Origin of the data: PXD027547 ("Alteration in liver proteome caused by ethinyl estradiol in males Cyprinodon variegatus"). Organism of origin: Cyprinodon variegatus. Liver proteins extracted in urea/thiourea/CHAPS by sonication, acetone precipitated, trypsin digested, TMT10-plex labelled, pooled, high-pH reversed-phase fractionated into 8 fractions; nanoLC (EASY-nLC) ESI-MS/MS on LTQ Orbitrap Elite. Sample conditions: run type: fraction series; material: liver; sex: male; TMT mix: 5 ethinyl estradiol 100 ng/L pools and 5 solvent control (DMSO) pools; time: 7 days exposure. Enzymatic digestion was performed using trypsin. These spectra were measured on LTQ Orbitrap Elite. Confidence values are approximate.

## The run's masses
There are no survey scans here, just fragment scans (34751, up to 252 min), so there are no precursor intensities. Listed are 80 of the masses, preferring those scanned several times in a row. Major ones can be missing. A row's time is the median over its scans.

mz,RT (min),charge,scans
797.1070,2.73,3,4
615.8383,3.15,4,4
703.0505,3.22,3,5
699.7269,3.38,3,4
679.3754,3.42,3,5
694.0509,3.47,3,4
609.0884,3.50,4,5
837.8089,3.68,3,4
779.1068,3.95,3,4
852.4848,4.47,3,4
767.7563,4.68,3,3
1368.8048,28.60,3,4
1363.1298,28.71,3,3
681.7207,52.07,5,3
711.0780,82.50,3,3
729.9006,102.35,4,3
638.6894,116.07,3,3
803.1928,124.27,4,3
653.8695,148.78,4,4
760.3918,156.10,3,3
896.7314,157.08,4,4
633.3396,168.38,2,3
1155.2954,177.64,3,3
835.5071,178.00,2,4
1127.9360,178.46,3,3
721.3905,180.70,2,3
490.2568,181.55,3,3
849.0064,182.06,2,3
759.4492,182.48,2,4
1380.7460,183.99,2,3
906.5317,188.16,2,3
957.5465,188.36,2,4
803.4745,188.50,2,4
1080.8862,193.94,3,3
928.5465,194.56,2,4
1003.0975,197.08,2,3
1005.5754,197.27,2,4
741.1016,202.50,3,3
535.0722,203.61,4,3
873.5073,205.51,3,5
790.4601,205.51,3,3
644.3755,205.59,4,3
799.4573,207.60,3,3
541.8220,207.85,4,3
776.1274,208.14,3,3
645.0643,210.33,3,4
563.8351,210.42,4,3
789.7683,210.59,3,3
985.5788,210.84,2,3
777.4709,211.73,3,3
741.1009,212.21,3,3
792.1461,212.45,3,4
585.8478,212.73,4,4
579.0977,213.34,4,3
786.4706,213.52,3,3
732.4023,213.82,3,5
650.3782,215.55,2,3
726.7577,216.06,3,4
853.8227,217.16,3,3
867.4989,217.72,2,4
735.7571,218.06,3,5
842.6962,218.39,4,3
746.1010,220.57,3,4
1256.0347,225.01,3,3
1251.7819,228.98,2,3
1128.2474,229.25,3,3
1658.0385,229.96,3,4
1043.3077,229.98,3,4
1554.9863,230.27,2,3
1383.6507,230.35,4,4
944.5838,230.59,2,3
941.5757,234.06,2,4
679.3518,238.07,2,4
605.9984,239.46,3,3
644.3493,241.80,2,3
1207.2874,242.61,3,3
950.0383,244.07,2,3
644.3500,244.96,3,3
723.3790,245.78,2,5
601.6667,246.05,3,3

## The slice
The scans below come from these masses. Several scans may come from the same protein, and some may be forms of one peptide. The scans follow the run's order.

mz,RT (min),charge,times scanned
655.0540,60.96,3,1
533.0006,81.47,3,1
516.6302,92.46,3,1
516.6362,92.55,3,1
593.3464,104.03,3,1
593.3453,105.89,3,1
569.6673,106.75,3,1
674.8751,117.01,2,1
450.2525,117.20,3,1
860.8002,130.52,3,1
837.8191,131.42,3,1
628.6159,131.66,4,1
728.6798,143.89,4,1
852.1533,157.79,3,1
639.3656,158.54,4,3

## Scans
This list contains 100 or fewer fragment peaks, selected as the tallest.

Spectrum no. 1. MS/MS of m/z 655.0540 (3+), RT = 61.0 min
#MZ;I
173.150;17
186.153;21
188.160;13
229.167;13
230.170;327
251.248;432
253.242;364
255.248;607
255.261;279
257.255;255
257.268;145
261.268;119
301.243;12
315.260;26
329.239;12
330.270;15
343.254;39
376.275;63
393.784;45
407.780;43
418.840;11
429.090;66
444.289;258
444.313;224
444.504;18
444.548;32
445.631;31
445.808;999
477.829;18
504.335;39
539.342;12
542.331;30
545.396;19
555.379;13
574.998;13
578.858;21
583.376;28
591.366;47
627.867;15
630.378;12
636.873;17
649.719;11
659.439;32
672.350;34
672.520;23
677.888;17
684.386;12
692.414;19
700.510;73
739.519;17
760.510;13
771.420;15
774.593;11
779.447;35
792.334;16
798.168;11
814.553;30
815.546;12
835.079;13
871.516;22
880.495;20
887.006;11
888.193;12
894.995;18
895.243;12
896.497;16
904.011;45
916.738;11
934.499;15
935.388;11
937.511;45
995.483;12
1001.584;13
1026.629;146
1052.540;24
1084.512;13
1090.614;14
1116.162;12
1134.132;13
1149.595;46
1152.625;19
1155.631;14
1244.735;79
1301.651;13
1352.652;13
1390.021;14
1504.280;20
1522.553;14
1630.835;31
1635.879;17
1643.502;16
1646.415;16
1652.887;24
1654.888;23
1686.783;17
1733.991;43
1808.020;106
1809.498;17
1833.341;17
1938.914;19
Plausible peptides:
- [TMT6plex]-IK[TMT6plex]NPDGTSTSQK[TMT6plex] (prob. 90%)
Protein: Pyridoxal kinase (A0A3Q2EAE0)
Fragment ions:
- 230.170: intact tag
- 315.260: a1
- 343.254: b1
- 376.275: y1
- 407.780: b3^2+
- 504.335: y2
- 542.331: b6^2+
- 591.366: y3
- 672.520: a2
- 677.888: b9-18^2+
- 692.414: y4
- 700.510: b2
- 779.447: y5
- 814.553: b3
- 880.495: y6
- 937.511: y7
- 1026.629: b5
- 1052.540: y8
- 1149.595: y9

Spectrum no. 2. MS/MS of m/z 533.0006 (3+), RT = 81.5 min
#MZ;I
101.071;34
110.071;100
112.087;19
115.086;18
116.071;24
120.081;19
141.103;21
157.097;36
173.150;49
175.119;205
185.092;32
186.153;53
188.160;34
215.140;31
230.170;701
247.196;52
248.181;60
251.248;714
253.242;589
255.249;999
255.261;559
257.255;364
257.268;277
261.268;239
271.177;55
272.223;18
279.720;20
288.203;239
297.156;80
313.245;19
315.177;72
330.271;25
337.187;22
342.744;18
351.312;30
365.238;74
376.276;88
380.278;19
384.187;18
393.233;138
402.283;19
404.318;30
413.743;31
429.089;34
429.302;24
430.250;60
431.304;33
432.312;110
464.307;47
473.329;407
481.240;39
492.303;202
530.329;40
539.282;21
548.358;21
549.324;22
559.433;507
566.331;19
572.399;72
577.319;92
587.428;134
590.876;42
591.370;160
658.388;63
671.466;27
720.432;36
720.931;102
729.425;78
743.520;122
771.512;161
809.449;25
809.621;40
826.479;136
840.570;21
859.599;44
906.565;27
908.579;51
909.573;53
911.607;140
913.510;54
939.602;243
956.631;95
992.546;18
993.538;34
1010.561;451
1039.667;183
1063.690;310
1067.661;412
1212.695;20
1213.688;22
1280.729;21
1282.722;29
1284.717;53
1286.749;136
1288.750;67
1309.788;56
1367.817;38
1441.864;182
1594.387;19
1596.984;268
Plausible peptides:
- [TMT6plex]-K[TMT6plex]PSPAQLELR (prob. 99%)
Protein: Pyridoxal kinase (A0A3Q2EAE0)
Fragment ions:
- 101.071: immonium Q
- 112.087: immonium R-17
- 175.119: y1
- 230.170: intact tag
- 271.177: y2-17
- 288.203: y2
- 297.156: internal PAQ
- 342.744: b2^2+
- 384.187: internal SPAQ
- 413.743: y7^2+
- 481.240: internal PSPAQ
- 530.329: y4
- 539.282: internal PAQLE
- 559.433: a1
- 587.428: b1
- 590.876: b7^2+
- 658.388: y5
- 729.425: y6
- 743.520: a3
- 771.512: b3
- 809.449: y7-17
- 826.479: y7
- 911.607: a5
- 913.510: y8
- 939.602: b5
- 992.546: y9-18
- 993.538: y9-17
- 1010.561: y9
- 1039.667: a6
- 1067.661: b6
- 1309.788: b8
- 1596.984: precursor

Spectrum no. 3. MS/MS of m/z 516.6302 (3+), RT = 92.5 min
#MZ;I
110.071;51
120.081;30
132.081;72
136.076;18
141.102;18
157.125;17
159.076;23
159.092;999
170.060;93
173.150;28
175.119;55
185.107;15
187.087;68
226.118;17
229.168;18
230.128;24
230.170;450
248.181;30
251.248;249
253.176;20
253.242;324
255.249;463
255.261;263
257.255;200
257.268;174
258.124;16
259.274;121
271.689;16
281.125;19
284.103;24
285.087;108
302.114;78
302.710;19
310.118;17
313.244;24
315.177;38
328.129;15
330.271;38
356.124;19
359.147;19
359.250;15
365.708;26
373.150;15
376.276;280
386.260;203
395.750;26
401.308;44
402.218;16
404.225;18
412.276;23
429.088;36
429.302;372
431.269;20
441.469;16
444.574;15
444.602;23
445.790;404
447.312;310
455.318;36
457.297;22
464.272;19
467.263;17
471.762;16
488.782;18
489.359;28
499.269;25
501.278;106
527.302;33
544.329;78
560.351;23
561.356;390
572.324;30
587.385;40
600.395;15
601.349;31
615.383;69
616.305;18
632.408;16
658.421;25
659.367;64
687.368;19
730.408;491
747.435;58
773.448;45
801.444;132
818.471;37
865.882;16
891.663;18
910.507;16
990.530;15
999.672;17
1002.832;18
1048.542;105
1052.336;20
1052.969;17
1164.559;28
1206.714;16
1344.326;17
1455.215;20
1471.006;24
Plausible peptides:
- AK[TMT6plex]WDAWNAK[TMT6plex] (prob. 99%)
Protein: Diazepam binding inhibitor, acyl-CoA binding protein (A0A3Q2GR28)
Fragment ions:
- 159.092: immonium W
- 230.128: internal AW-28
- 230.170: intact tag
- 258.124: internal AW
- 302.114: internal WD
- 359.250: y1-17
- 365.708: b4^2+
- 373.150: internal WDA
- 376.276: y1
- 401.308: a2
- 412.276: b2-17
- 429.302: b2
- 447.312: y2
- 544.329: y3-17
- 561.356: y3
- 587.385: a3
- 615.383: b3
- 659.367: internal K[TMT6plex]WD
- 730.408: b4
- 747.435: y4
- 773.448: a5
- 801.444: b5
- 818.471: y5

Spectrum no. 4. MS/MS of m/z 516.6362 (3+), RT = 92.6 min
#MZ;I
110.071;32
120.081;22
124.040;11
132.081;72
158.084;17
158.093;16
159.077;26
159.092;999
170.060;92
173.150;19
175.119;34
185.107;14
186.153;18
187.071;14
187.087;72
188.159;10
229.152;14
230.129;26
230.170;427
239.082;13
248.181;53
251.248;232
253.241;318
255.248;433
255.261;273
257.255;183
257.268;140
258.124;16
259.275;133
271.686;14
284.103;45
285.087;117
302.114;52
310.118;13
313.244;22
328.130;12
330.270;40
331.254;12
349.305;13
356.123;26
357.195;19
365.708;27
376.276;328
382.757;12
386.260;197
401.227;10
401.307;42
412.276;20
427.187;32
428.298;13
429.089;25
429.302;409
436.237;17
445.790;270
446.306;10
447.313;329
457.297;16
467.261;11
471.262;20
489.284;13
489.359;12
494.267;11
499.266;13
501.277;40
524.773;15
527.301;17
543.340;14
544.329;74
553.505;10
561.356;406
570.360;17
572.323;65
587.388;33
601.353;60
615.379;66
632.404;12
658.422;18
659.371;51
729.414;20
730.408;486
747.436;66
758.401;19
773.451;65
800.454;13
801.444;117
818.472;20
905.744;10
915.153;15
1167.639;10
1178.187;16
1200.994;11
The same precursor as scan 3 and at about the same time. Shared peaks include scan 3's b4, b4^2+, b5, y1, y2, y3, y4 and y5.
Plausible peptides:
- AK[TMT6plex]WDAWNAK[TMT6plex] (prob. 90%)
Protein: Diazepam binding inhibitor, acyl-CoA binding protein (A0A3Q2GR28)
Fragment ions:
- 159.077: internal DA-28
- 159.092: immonium W
- 187.071: internal DA
- 230.129: internal AW-28
- 230.170: intact tag
- 258.124: internal AW
- 302.114: internal WD
- 357.195: b4-17^2+
- 365.708: b4^2+
- 376.276: y1
- 401.227: b5^2+
- 401.307: a2
- 412.276: b2-17
- 429.302: b2
- 447.313: y2
- 494.267: b6^2+
- 544.329: y3-17
- 561.356: y3
- 587.388: a3
- 615.379: b3
- 659.371: internal K[TMT6plex]WD
- 730.408: b4
- 747.436: y4
- 773.451: a5
- 801.444: b5
- 818.472: y5

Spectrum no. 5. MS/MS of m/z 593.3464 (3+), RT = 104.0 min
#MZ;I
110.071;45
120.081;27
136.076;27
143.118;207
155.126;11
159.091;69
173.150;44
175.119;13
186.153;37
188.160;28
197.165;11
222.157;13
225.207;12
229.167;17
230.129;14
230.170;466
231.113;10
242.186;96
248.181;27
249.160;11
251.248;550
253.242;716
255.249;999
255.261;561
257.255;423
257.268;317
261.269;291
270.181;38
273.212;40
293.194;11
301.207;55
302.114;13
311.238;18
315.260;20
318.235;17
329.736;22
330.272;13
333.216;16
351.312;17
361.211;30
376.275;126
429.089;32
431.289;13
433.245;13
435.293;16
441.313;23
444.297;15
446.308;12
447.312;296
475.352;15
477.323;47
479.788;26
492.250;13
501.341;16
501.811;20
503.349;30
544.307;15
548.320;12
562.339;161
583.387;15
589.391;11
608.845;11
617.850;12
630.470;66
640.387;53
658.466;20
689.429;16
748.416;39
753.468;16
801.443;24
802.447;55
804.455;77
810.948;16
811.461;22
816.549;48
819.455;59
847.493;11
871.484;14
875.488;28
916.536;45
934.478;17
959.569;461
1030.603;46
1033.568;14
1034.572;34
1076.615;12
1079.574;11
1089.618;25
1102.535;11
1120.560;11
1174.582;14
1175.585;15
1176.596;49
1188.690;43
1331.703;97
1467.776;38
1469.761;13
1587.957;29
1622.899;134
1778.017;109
Plausible peptides:
- [TMT6plex]-AK[TMT6plex]WDAWN[Deamidated]AK[TMT6plex] (prob. 99%)
Protein: Diazepam binding inhibitor, acyl-CoA binding protein (A0A3Q2GR28)
Fragment ions:
- 159.091: immonium W
- 230.170: intact tag
- 273.212: a1
- 301.207: b1
- 329.736: b2^2+
- 376.275: y1
- 447.312: y2
- 562.339: y3
- 608.845: b6^2+
- 630.470: a2
- 658.466: b2
- 748.416: y4
- 816.549: a3
- 819.455: y5
- 934.478: y6
- 959.569: b4
- 1030.603: b5
- 1120.560: y7
- 1331.703: b7
- 1778.017: precursor

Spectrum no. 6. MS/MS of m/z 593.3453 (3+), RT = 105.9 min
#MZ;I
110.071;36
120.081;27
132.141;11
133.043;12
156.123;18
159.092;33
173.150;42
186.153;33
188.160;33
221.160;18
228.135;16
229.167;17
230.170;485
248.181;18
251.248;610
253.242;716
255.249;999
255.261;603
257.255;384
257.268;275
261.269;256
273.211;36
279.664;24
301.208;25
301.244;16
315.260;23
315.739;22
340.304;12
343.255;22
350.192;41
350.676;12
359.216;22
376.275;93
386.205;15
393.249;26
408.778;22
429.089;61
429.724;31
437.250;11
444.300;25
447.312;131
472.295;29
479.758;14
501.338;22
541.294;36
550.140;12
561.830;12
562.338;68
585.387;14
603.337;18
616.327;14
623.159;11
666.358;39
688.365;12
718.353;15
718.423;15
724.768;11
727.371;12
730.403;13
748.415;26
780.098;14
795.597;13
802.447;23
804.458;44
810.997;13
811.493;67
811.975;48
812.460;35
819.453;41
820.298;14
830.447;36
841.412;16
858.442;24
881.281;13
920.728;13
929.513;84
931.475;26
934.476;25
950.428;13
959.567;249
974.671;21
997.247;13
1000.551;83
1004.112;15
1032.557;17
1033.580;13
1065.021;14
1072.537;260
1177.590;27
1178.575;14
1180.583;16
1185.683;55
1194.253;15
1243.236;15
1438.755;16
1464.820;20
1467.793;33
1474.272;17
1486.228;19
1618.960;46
Same precursor as scan 5, but 2 min later. Shared peaks include that scan's b1, b4, y1, y2, y3, y4, y5 and y6.
Plausible peptides:
- [TMT6plex]-AK[TMT6plex]WDAWN[Deamidated]AK[TMT6plex] (prob. 90%)
Protein: Diazepam binding inhibitor, acyl-CoA binding protein (A0A3Q2GR28)
Fragment ions:
- 159.092: immonium W
- 230.170: intact tag
- 273.211: a1
- 301.208: b1
- 376.275: y1
- 447.312: y2
- 562.338: y3
- 666.358: b7^2+
- 730.403: y8-18^2+
- 748.415: y4
- 819.453: y5
- 934.476: y6
- 959.567: b4

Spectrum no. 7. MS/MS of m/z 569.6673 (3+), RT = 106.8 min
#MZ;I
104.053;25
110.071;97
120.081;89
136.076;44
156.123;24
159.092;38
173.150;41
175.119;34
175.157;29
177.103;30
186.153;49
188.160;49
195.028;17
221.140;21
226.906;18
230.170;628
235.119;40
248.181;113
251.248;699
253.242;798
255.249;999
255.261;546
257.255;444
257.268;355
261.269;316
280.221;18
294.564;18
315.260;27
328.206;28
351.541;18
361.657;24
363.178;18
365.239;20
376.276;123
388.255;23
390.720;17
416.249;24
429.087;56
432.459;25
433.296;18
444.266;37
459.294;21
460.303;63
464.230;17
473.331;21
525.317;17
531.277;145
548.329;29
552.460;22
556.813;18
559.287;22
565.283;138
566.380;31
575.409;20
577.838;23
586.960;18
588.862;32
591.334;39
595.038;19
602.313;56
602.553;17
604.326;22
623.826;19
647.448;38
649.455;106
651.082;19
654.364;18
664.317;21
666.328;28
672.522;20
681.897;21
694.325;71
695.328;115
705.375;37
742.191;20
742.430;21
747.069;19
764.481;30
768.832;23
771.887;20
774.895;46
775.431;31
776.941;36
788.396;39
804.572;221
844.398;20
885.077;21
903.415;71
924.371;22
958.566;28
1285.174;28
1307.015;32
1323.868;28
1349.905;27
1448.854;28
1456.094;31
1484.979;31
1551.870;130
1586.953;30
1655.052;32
Plausible peptides:
- [TMT6plex]-WDAWN[Deamidated]AK[TMT6plex]K[TMT6plex] (prob. 75%)
- another sequence or form (prob. 25%)
Protein: Diazepam binding inhibitor, acyl-CoA binding protein (A0A3Q2GR28), if the peptide is right
Fragment ions:
- 159.092: immonium W
- 230.170: intact tag
- 376.276: y1
- 388.255: a1
- 416.249: b1
- 460.303: y4^2+
- 531.277: b2
- 588.862: y6^2+
- 602.313: b3
- 788.396: b4
- 804.572: y3
- 903.415: b5

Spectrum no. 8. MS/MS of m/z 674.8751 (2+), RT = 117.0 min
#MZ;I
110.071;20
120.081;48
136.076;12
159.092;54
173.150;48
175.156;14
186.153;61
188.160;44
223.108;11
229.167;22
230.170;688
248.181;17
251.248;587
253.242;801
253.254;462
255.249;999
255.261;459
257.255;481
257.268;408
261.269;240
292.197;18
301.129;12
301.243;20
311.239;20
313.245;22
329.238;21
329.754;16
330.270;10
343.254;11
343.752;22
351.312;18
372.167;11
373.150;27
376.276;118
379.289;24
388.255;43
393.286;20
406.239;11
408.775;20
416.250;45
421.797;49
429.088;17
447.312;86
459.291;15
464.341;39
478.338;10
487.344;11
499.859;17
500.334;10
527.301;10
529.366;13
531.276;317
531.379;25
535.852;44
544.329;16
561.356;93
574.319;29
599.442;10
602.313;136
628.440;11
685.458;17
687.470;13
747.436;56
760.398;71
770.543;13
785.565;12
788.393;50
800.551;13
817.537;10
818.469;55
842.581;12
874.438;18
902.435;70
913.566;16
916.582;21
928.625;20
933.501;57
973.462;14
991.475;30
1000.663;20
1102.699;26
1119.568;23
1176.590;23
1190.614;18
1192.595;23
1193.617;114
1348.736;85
Against scan 3, the neutral mass is about 199.13 Da lighter. Recurring here: that scan's y1, y2, y3, y4 and y5. Shifted by that mass: scan 3's b3 to 416.250 (b1 here), b4 to 531.276 (b2 here), b5 to 602.313 (b3 here).
Plausible peptides:
- [TMT6plex]-WDAWNAK[TMT6plex] (prob. 99%)
Protein: Diazepam binding inhibitor, acyl-CoA binding protein (A0A3Q2GR28)
Fragment ions:
- 159.092: immonium W
- 230.170: intact tag
- 376.276: y1
- 388.255: a1
- 416.250: b1
- 447.312: y2
- 531.276: b2
- 544.329: y3-17
- 561.356: y3
- 574.319: a3
- 602.313: b3
- 747.436: y4
- 760.398: a4
- 788.393: b4
- 818.469: y5
- 874.438: a5
- 902.435: b5
- 933.501: y6
- 1348.736: precursor

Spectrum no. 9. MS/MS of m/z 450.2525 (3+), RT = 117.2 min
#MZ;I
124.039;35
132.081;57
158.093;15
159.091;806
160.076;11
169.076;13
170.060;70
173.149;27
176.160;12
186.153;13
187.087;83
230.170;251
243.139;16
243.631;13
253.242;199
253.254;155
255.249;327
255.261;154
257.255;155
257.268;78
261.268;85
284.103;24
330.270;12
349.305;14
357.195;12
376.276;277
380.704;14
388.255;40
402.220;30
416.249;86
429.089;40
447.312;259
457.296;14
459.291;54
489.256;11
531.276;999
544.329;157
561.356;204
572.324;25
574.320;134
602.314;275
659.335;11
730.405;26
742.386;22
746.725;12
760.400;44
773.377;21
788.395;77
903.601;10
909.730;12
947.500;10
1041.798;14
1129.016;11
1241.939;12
Same neutral mass as scan 8, at another charge and at about the same time. Shared peaks include scan 8's b1, b2, b3, b4, y1, y2 and y3.
Plausible peptides:
- [TMT6plex]-WDAWNAK[TMT6plex] (prob. 99%)
Protein: Diazepam binding inhibitor, acyl-CoA binding protein (A0A3Q2GR28)
Fragment ions:
- 159.091: immonium W
- 230.170: intact tag
- 376.276: y1
- 388.255: a1
- 416.249: b1
- 447.312: y2
- 531.276: b2
- 544.329: y3-17
- 561.356: y3
- 574.320: a3
- 602.314: b3
- 730.405: y4-17
- 760.400: a4
- 788.395: b4

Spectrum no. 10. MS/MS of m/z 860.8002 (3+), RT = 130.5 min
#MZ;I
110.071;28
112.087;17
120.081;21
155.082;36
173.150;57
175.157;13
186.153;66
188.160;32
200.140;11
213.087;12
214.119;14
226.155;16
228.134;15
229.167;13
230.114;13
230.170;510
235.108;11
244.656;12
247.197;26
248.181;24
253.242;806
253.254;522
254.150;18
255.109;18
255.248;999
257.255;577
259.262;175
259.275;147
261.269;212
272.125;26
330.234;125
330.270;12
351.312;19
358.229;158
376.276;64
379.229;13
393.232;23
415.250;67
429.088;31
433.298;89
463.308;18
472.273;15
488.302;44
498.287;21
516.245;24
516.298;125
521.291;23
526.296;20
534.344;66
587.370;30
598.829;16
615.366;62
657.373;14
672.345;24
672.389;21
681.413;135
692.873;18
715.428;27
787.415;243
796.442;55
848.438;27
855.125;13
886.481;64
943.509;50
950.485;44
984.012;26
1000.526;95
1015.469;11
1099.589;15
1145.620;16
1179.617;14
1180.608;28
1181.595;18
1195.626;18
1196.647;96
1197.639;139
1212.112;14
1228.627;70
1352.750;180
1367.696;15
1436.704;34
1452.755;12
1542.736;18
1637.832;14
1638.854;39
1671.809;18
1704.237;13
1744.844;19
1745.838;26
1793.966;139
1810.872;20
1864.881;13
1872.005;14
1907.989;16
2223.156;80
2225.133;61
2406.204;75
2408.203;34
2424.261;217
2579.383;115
Plausible peptides:
- [TMT6plex]-QGTVGDVNIDRPGVFDFTGK[TMT6plex] (prob. 99%)
Protein: Diazepam binding inhibitor, acyl-CoA binding protein (A0A3Q2GR28)
Fragment ions:
- 112.087: immonium R-17
- 120.081: immonium F
- 230.170: intact tag
- 254.150: internal PGV
- 272.125: internal VGD
- 330.234: a1
- 358.229: b1
- 376.276: y1
- 415.250: b2
- 433.298: y2
- 488.302: a3
- 498.287: b3-18
- 516.245: internal PGVFD
- 516.298: b3
- 534.344: y3
- 587.370: a4
- 598.829: y9^2+
- 615.366: b4
- 672.389: b5
- 681.413: y4
- 692.873: b11^2+
- 787.415: b6
- 796.442: y5
- 855.125: precursor-17^3+
- 886.481: b7
- 943.509: y6
- 950.485: b16^2+
- 1000.526: b8
- 1099.589: y8
- 1179.617: y9-17
- 1196.647: y9
- 1228.627: b10
- 1352.750: y10
- 1793.966: y14
- 2223.156: y19

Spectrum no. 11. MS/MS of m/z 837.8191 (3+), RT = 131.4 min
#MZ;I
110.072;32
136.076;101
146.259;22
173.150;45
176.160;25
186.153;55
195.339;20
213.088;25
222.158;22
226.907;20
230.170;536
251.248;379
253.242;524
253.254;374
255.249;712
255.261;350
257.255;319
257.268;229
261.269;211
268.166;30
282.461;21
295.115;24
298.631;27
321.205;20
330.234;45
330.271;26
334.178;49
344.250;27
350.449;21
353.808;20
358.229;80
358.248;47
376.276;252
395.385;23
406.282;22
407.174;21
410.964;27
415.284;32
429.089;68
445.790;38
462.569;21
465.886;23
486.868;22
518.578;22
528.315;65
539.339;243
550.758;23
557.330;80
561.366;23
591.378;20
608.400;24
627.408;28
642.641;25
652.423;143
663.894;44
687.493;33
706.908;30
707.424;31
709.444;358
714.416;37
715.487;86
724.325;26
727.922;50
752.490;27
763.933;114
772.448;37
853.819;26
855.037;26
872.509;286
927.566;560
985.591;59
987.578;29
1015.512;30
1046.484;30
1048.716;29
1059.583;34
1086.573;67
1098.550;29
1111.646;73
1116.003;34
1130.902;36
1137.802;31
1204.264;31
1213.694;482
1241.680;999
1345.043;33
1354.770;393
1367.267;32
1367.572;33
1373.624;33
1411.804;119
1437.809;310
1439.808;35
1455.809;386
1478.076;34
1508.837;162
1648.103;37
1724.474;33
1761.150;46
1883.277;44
Plausible peptides:
- [TMT6plex]-QK[TMT6plex]PDQGELTALYGLYK[TMT6plex] (prob. 99%)
Protein: Diazepam binding inhibitor, acyl-CoA binding protein (A0A3Q2GR28)
Fragment ions:
- 136.076: immonium Y
- 213.088: internal PD
- 230.170: intact tag
- 330.234: a1
- 334.178: internal LYG
- 358.229: b1
- 358.248: b2^2+
- 376.276: y1
- 528.315: b5^2+
- 539.339: y2
- 652.423: y3
- 687.493: a2
- 709.444: y4
- 715.487: b2
- 763.933: b10^2+
- 872.509: y5
- 927.566: b4
- 985.591: y6
- 1059.583: b15-18^2+
- 1213.694: a7
- 1241.680: b7
- 1354.770: b8
- 1437.809: b9-18
- 1439.808: y11-17
- 1455.809: b9
- 1508.837: b10-18

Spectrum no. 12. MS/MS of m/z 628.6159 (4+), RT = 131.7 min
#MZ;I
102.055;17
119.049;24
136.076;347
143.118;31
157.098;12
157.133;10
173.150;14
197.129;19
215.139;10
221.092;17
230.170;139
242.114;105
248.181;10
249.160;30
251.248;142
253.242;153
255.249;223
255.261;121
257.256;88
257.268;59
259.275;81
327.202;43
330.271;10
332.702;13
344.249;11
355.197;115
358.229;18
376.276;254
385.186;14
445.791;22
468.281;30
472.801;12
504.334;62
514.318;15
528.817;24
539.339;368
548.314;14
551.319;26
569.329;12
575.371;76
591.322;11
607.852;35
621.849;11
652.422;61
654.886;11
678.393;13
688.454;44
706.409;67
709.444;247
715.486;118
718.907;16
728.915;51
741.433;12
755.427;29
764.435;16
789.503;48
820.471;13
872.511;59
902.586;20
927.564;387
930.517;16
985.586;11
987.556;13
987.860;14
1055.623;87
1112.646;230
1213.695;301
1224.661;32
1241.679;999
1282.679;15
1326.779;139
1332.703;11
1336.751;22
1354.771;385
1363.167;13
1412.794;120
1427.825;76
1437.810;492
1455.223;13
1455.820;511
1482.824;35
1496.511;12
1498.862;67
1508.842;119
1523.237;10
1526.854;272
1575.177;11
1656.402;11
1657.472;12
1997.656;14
The same neutral mass as scan 11, at another charge and at about the same time. Shared peaks include that scan's b8, b9, y1, y2, y3, y4, y5 and y6.
Plausible peptides:
- [TMT6plex]-QK[TMT6plex]PDQGELTALYGLYK[TMT6plex] (prob. 99%)
Protein: Diazepam binding inhibitor, acyl-CoA binding protein (A0A3Q2GR28)
Fragment ions:
- 102.055: immonium E
- 136.076: immonium Y
- 197.129: internal LT-18
- 215.139: internal LT
- 221.092: internal YG
- 230.170: intact tag
- 358.229: b1
- 376.276: y1
- 528.817: y7^2+
- 539.339: y2
- 548.314: b6-17^2+
- 652.422: y3
- 709.444: y4
- 715.486: b2
- 728.915: y11^2+
- 820.471: b11^2+
- 872.511: y5
- 927.564: b4
- 930.517: b13^2+
- 985.586: y6
- 1055.623: b5
- 1112.646: b6
- 1213.695: a7
- 1224.661: b7-17
- 1241.679: b7
- 1326.779: a8
- 1336.751: b8-18
- 1354.771: b8
- 1427.825: a9
- 1437.810: b9-18
- 1455.820: b9
- 1498.862: a10
- 1508.842: b10-18
- 1526.854: b10

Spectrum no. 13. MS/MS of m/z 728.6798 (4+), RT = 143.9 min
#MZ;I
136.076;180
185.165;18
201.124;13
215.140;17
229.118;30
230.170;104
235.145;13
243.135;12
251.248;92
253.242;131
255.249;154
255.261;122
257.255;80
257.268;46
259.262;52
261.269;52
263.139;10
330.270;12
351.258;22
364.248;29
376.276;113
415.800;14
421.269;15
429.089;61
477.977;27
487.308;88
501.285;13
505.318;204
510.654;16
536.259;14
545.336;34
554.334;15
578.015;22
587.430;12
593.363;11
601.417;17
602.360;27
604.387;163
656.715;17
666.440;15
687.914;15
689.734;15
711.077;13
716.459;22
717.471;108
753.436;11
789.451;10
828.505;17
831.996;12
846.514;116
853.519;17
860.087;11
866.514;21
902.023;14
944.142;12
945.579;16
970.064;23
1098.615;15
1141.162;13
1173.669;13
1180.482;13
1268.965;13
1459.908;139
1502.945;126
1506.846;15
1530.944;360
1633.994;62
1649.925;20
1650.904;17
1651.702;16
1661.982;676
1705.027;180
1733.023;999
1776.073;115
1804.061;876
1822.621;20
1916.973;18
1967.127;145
Plausible peptides:
- [TMT6plex]-K[TMT6plex]GLSK[TMT6plex]EEAMAAYVELVEK[TMT6plex] (prob. 99%)
Protein: Diazepam binding inhibitor, acyl-CoA binding protein (A0A3Q2GR28)
Fragment ions:
- 136.076: immonium Y
- 201.124: internal LS
- 215.140: internal EL-28
- 229.118: internal VE
- 230.170: intact tag
- 235.145: internal YV-28
- 243.135: internal EL
- 263.139: internal YV
- 376.276: y1
- 487.308: b7^3+
- 505.318: y2
- 587.430: b1
- 601.417: b5^2+
- 604.387: y3
- 717.471: y4
- 828.505: y5-18
- 846.514: y5
- 945.579: y6
- 1459.908: b7
- 1502.945: a8
- 1530.944: b8
- 1633.994: a9
- 1661.982: b9
- 1705.027: a10
- 1733.023: b10
- 1776.073: a11
- 1804.061: b11
- 1967.127: b12

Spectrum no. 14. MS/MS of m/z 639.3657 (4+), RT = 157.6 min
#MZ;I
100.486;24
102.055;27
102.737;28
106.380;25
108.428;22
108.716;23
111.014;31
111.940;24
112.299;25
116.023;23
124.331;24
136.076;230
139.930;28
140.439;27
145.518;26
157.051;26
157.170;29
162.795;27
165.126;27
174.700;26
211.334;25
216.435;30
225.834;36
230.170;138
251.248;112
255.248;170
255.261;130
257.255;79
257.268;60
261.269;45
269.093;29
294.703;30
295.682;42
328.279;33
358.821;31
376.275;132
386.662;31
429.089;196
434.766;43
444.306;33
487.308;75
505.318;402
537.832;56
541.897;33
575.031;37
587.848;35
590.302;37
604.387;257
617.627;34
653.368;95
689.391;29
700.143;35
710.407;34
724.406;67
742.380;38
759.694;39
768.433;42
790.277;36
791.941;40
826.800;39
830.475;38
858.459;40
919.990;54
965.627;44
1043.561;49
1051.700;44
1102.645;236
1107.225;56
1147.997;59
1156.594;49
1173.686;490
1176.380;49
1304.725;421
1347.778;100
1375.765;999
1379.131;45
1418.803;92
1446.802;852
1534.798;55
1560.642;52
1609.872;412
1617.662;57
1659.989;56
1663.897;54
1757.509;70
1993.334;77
Against scan 13, this peptide measures about 357.26 Da lighter. Recurring here: scan 13's y1, y2 and y3. Moved by the same mass: scan 13's b7 to 1102.645 (b6 here), b8 to 1173.686 (b7 here), b9 to 1304.725 (b8 here), b10 to 1375.765 (b9 here), b11 to 1446.802 (b10 here).
Plausible peptides:
- [TMT6plex]-GLSK[TMT6plex]EEAMAAYVELVEK[TMT6plex] (prob. 99%)
Protein: Diazepam binding inhibitor, acyl-CoA binding protein (A0A3Q2GR28)
Fragment ions:
- 102.055: immonium E
- 136.076: immonium Y
- 230.170: intact tag
- 376.275: y1
- 487.308: b3
- 505.318: y2
- 604.387: y3
- 1102.645: b6
- 1173.686: b7
- 1304.725: b8
- 1347.778: a9
- 1375.765: b9
- 1418.803: a10
- 1446.802: b10
- 1609.872: b11

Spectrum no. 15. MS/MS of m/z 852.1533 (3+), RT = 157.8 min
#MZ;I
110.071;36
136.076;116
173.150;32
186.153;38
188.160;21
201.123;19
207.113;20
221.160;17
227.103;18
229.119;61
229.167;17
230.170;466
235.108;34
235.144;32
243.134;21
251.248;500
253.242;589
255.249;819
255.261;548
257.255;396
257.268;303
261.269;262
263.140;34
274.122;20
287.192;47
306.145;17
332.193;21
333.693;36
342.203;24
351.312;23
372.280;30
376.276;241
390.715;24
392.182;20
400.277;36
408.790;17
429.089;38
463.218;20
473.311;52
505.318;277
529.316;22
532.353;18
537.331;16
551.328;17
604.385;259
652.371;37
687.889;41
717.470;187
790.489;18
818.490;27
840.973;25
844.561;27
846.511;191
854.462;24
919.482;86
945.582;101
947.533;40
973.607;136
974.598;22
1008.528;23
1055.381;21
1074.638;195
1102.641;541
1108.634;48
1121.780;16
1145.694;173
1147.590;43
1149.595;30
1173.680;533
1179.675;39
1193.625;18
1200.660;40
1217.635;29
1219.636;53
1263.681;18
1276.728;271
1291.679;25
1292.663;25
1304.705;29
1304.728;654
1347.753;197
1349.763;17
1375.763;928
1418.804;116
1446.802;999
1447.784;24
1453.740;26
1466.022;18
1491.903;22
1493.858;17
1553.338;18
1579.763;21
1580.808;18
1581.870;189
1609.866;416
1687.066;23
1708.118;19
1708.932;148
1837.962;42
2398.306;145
The same neutral mass as scan 14, at another charge and at about the same time. Shared peaks include that scan's b7, b8, b9, b10, b11, y1, y2 and y3.
Plausible peptides:
- [TMT6plex]-GLSK[TMT6plex]EEAMAAYVELVEK[TMT6plex] (prob. 99%)
Protein: Diazepam binding inhibitor, acyl-CoA binding protein (A0A3Q2GR28)
Fragment ions:
- 136.076: immonium Y
- 201.123: internal LS
- 207.113: internal AY-28
- 229.119: internal VE
- 230.170: intact tag
- 235.108: internal AY
- 235.144: internal YV-28
- 243.134: internal EL
- 263.140: internal YV
- 274.122: internal AMA
- 287.192: b1
- 306.145: internal AAY
- 342.203: internal VEL
- 372.280: a2
- 376.276: y1
- 392.182: internal YVE
- 400.277: b2
- 463.218: internal AYVE
- 505.318: y2
- 604.385: y3
- 717.470: y4
- 844.561: b4
- 846.511: y5
- 919.482: b13^2+
- 945.582: y6
- 973.607: b5
- 1102.641: b6
- 1108.634: y7
- 1145.694: a7
- 1173.680: b7
- 1179.675: y8
- 1276.728: a8
- 1304.728: b8
- 1375.763: b9
- 1418.804: a10
- 1446.802: b10
- 1581.870: a11
- 1609.866: b11
- 1708.932: b12
- 1837.962: b13

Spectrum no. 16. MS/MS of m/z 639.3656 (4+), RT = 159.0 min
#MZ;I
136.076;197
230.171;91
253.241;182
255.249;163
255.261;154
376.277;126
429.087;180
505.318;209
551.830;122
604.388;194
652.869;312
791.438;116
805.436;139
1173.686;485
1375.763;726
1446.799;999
Same precursor as scan 14. The peaks in common include scan 14's b7, b9, b10, y1, y2 and y3.
Plausible peptides:
- [TMT6plex]-GLSK[TMT6plex]EEAMAAYVELVEK[TMT6plex] (prob. 99%)
Protein: Diazepam binding inhibitor, acyl-CoA binding protein (A0A3Q2GR28)
Fragment ions:
- 136.076: immonium Y
- 230.171: intact tag
- 376.277: y1
- 505.318: y2
- 551.830: b6^2+
- 604.388: y3
- 652.869: b8^2+
- 805.436: b11^2+
- 1173.686: b7
- 1375.763: b9
- 1446.799: b10

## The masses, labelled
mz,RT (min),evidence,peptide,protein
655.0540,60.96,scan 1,[TMT6plex]-IK[TMT6plex]NPDGTSTSQK[TMT6plex],Pyridoxal kinase (A0A3Q2EAE0)
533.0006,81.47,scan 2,[TMT6plex]-K[TMT6plex]PSPAQLELR,Pyridoxal kinase (A0A3Q2EAE0)
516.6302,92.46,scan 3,AK[TMT6plex]WDAWNAK[TMT6plex],"Diazepam binding inhibitor, acyl-CoA binding protein (A0A3Q2GR28)"
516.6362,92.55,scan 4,AK[TMT6plex]WDAWNAK[TMT6plex],"Diazepam binding inhibitor, acyl-CoA binding protein (A0A3Q2GR28)"
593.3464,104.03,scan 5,[TMT6plex]-AK[TMT6plex]WDAWN[Deamidated]AK[TMT6plex],"Diazepam binding inhibitor, acyl-CoA binding protein (A0A3Q2GR28)"
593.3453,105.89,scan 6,[TMT6plex]-AK[TMT6plex]WDAWN[Deamidated]AK[TMT6plex],"Diazepam binding inhibitor, acyl-CoA binding protein (A0A3Q2GR28)"
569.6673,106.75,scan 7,[TMT6plex]-WDAWN[Deamidated]AK[TMT6plex]K[TMT6plex] (uncertain),"Diazepam binding inhibitor, acyl-CoA binding protein (A0A3Q2GR28), if the peptide is right"
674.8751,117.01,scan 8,[TMT6plex]-WDAWNAK[TMT6plex],"Diazepam binding inhibitor, acyl-CoA binding protein (A0A3Q2GR28)"
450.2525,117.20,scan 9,[TMT6plex]-WDAWNAK[TMT6plex],"Diazepam binding inhibitor, acyl-CoA binding protein (A0A3Q2GR28)"
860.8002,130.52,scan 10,[TMT6plex]-QGTVGDVNIDRPGVFDFTGK[TMT6plex],"Diazepam binding inhibitor, acyl-CoA binding protein (A0A3Q2GR28)"
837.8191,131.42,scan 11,[TMT6plex]-QK[TMT6plex]PDQGELTALYGLYK[TMT6plex],"Diazepam binding inhibitor, acyl-CoA binding protein (A0A3Q2GR28)"
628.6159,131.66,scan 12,[TMT6plex]-QK[TMT6plex]PDQGELTALYGLYK[TMT6plex],"Diazepam binding inhibitor, acyl-CoA binding protein (A0A3Q2GR28)"
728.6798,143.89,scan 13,[TMT6plex]-K[TMT6plex]GLSK[TMT6plex]EEAMAAYVELVEK[TMT6plex],"Diazepam binding inhibitor, acyl-CoA binding protein (A0A3Q2GR28)"
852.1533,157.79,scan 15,[TMT6plex]-GLSK[TMT6plex]EEAMAAYVELVEK[TMT6plex],"Diazepam binding inhibitor, acyl-CoA binding protein (A0A3Q2GR28)"
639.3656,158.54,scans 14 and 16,[TMT6plex]-GLSK[TMT6plex]EEAMAAYVELVEK[TMT6plex],"Diazepam binding inhibitor, acyl-CoA binding protein (A0A3Q2GR28)"

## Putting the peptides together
- Scans 1 and 2: 2 peptides of Pyridoxal kinase (A0A3Q2EAE0). These scans cover residues 201-212 and 277-286 of its 314 residues.
- Scans 3, 4, 5, 6, 8, 9, 10, 11, 12, 13, 14, 15 and 16: 6 peptides of Diazepam binding inhibitor, acyl-CoA binding protein (A0A3Q2GR28). These scans cover residues 17-79 of its 86 residues. Scan 7 may belong here too.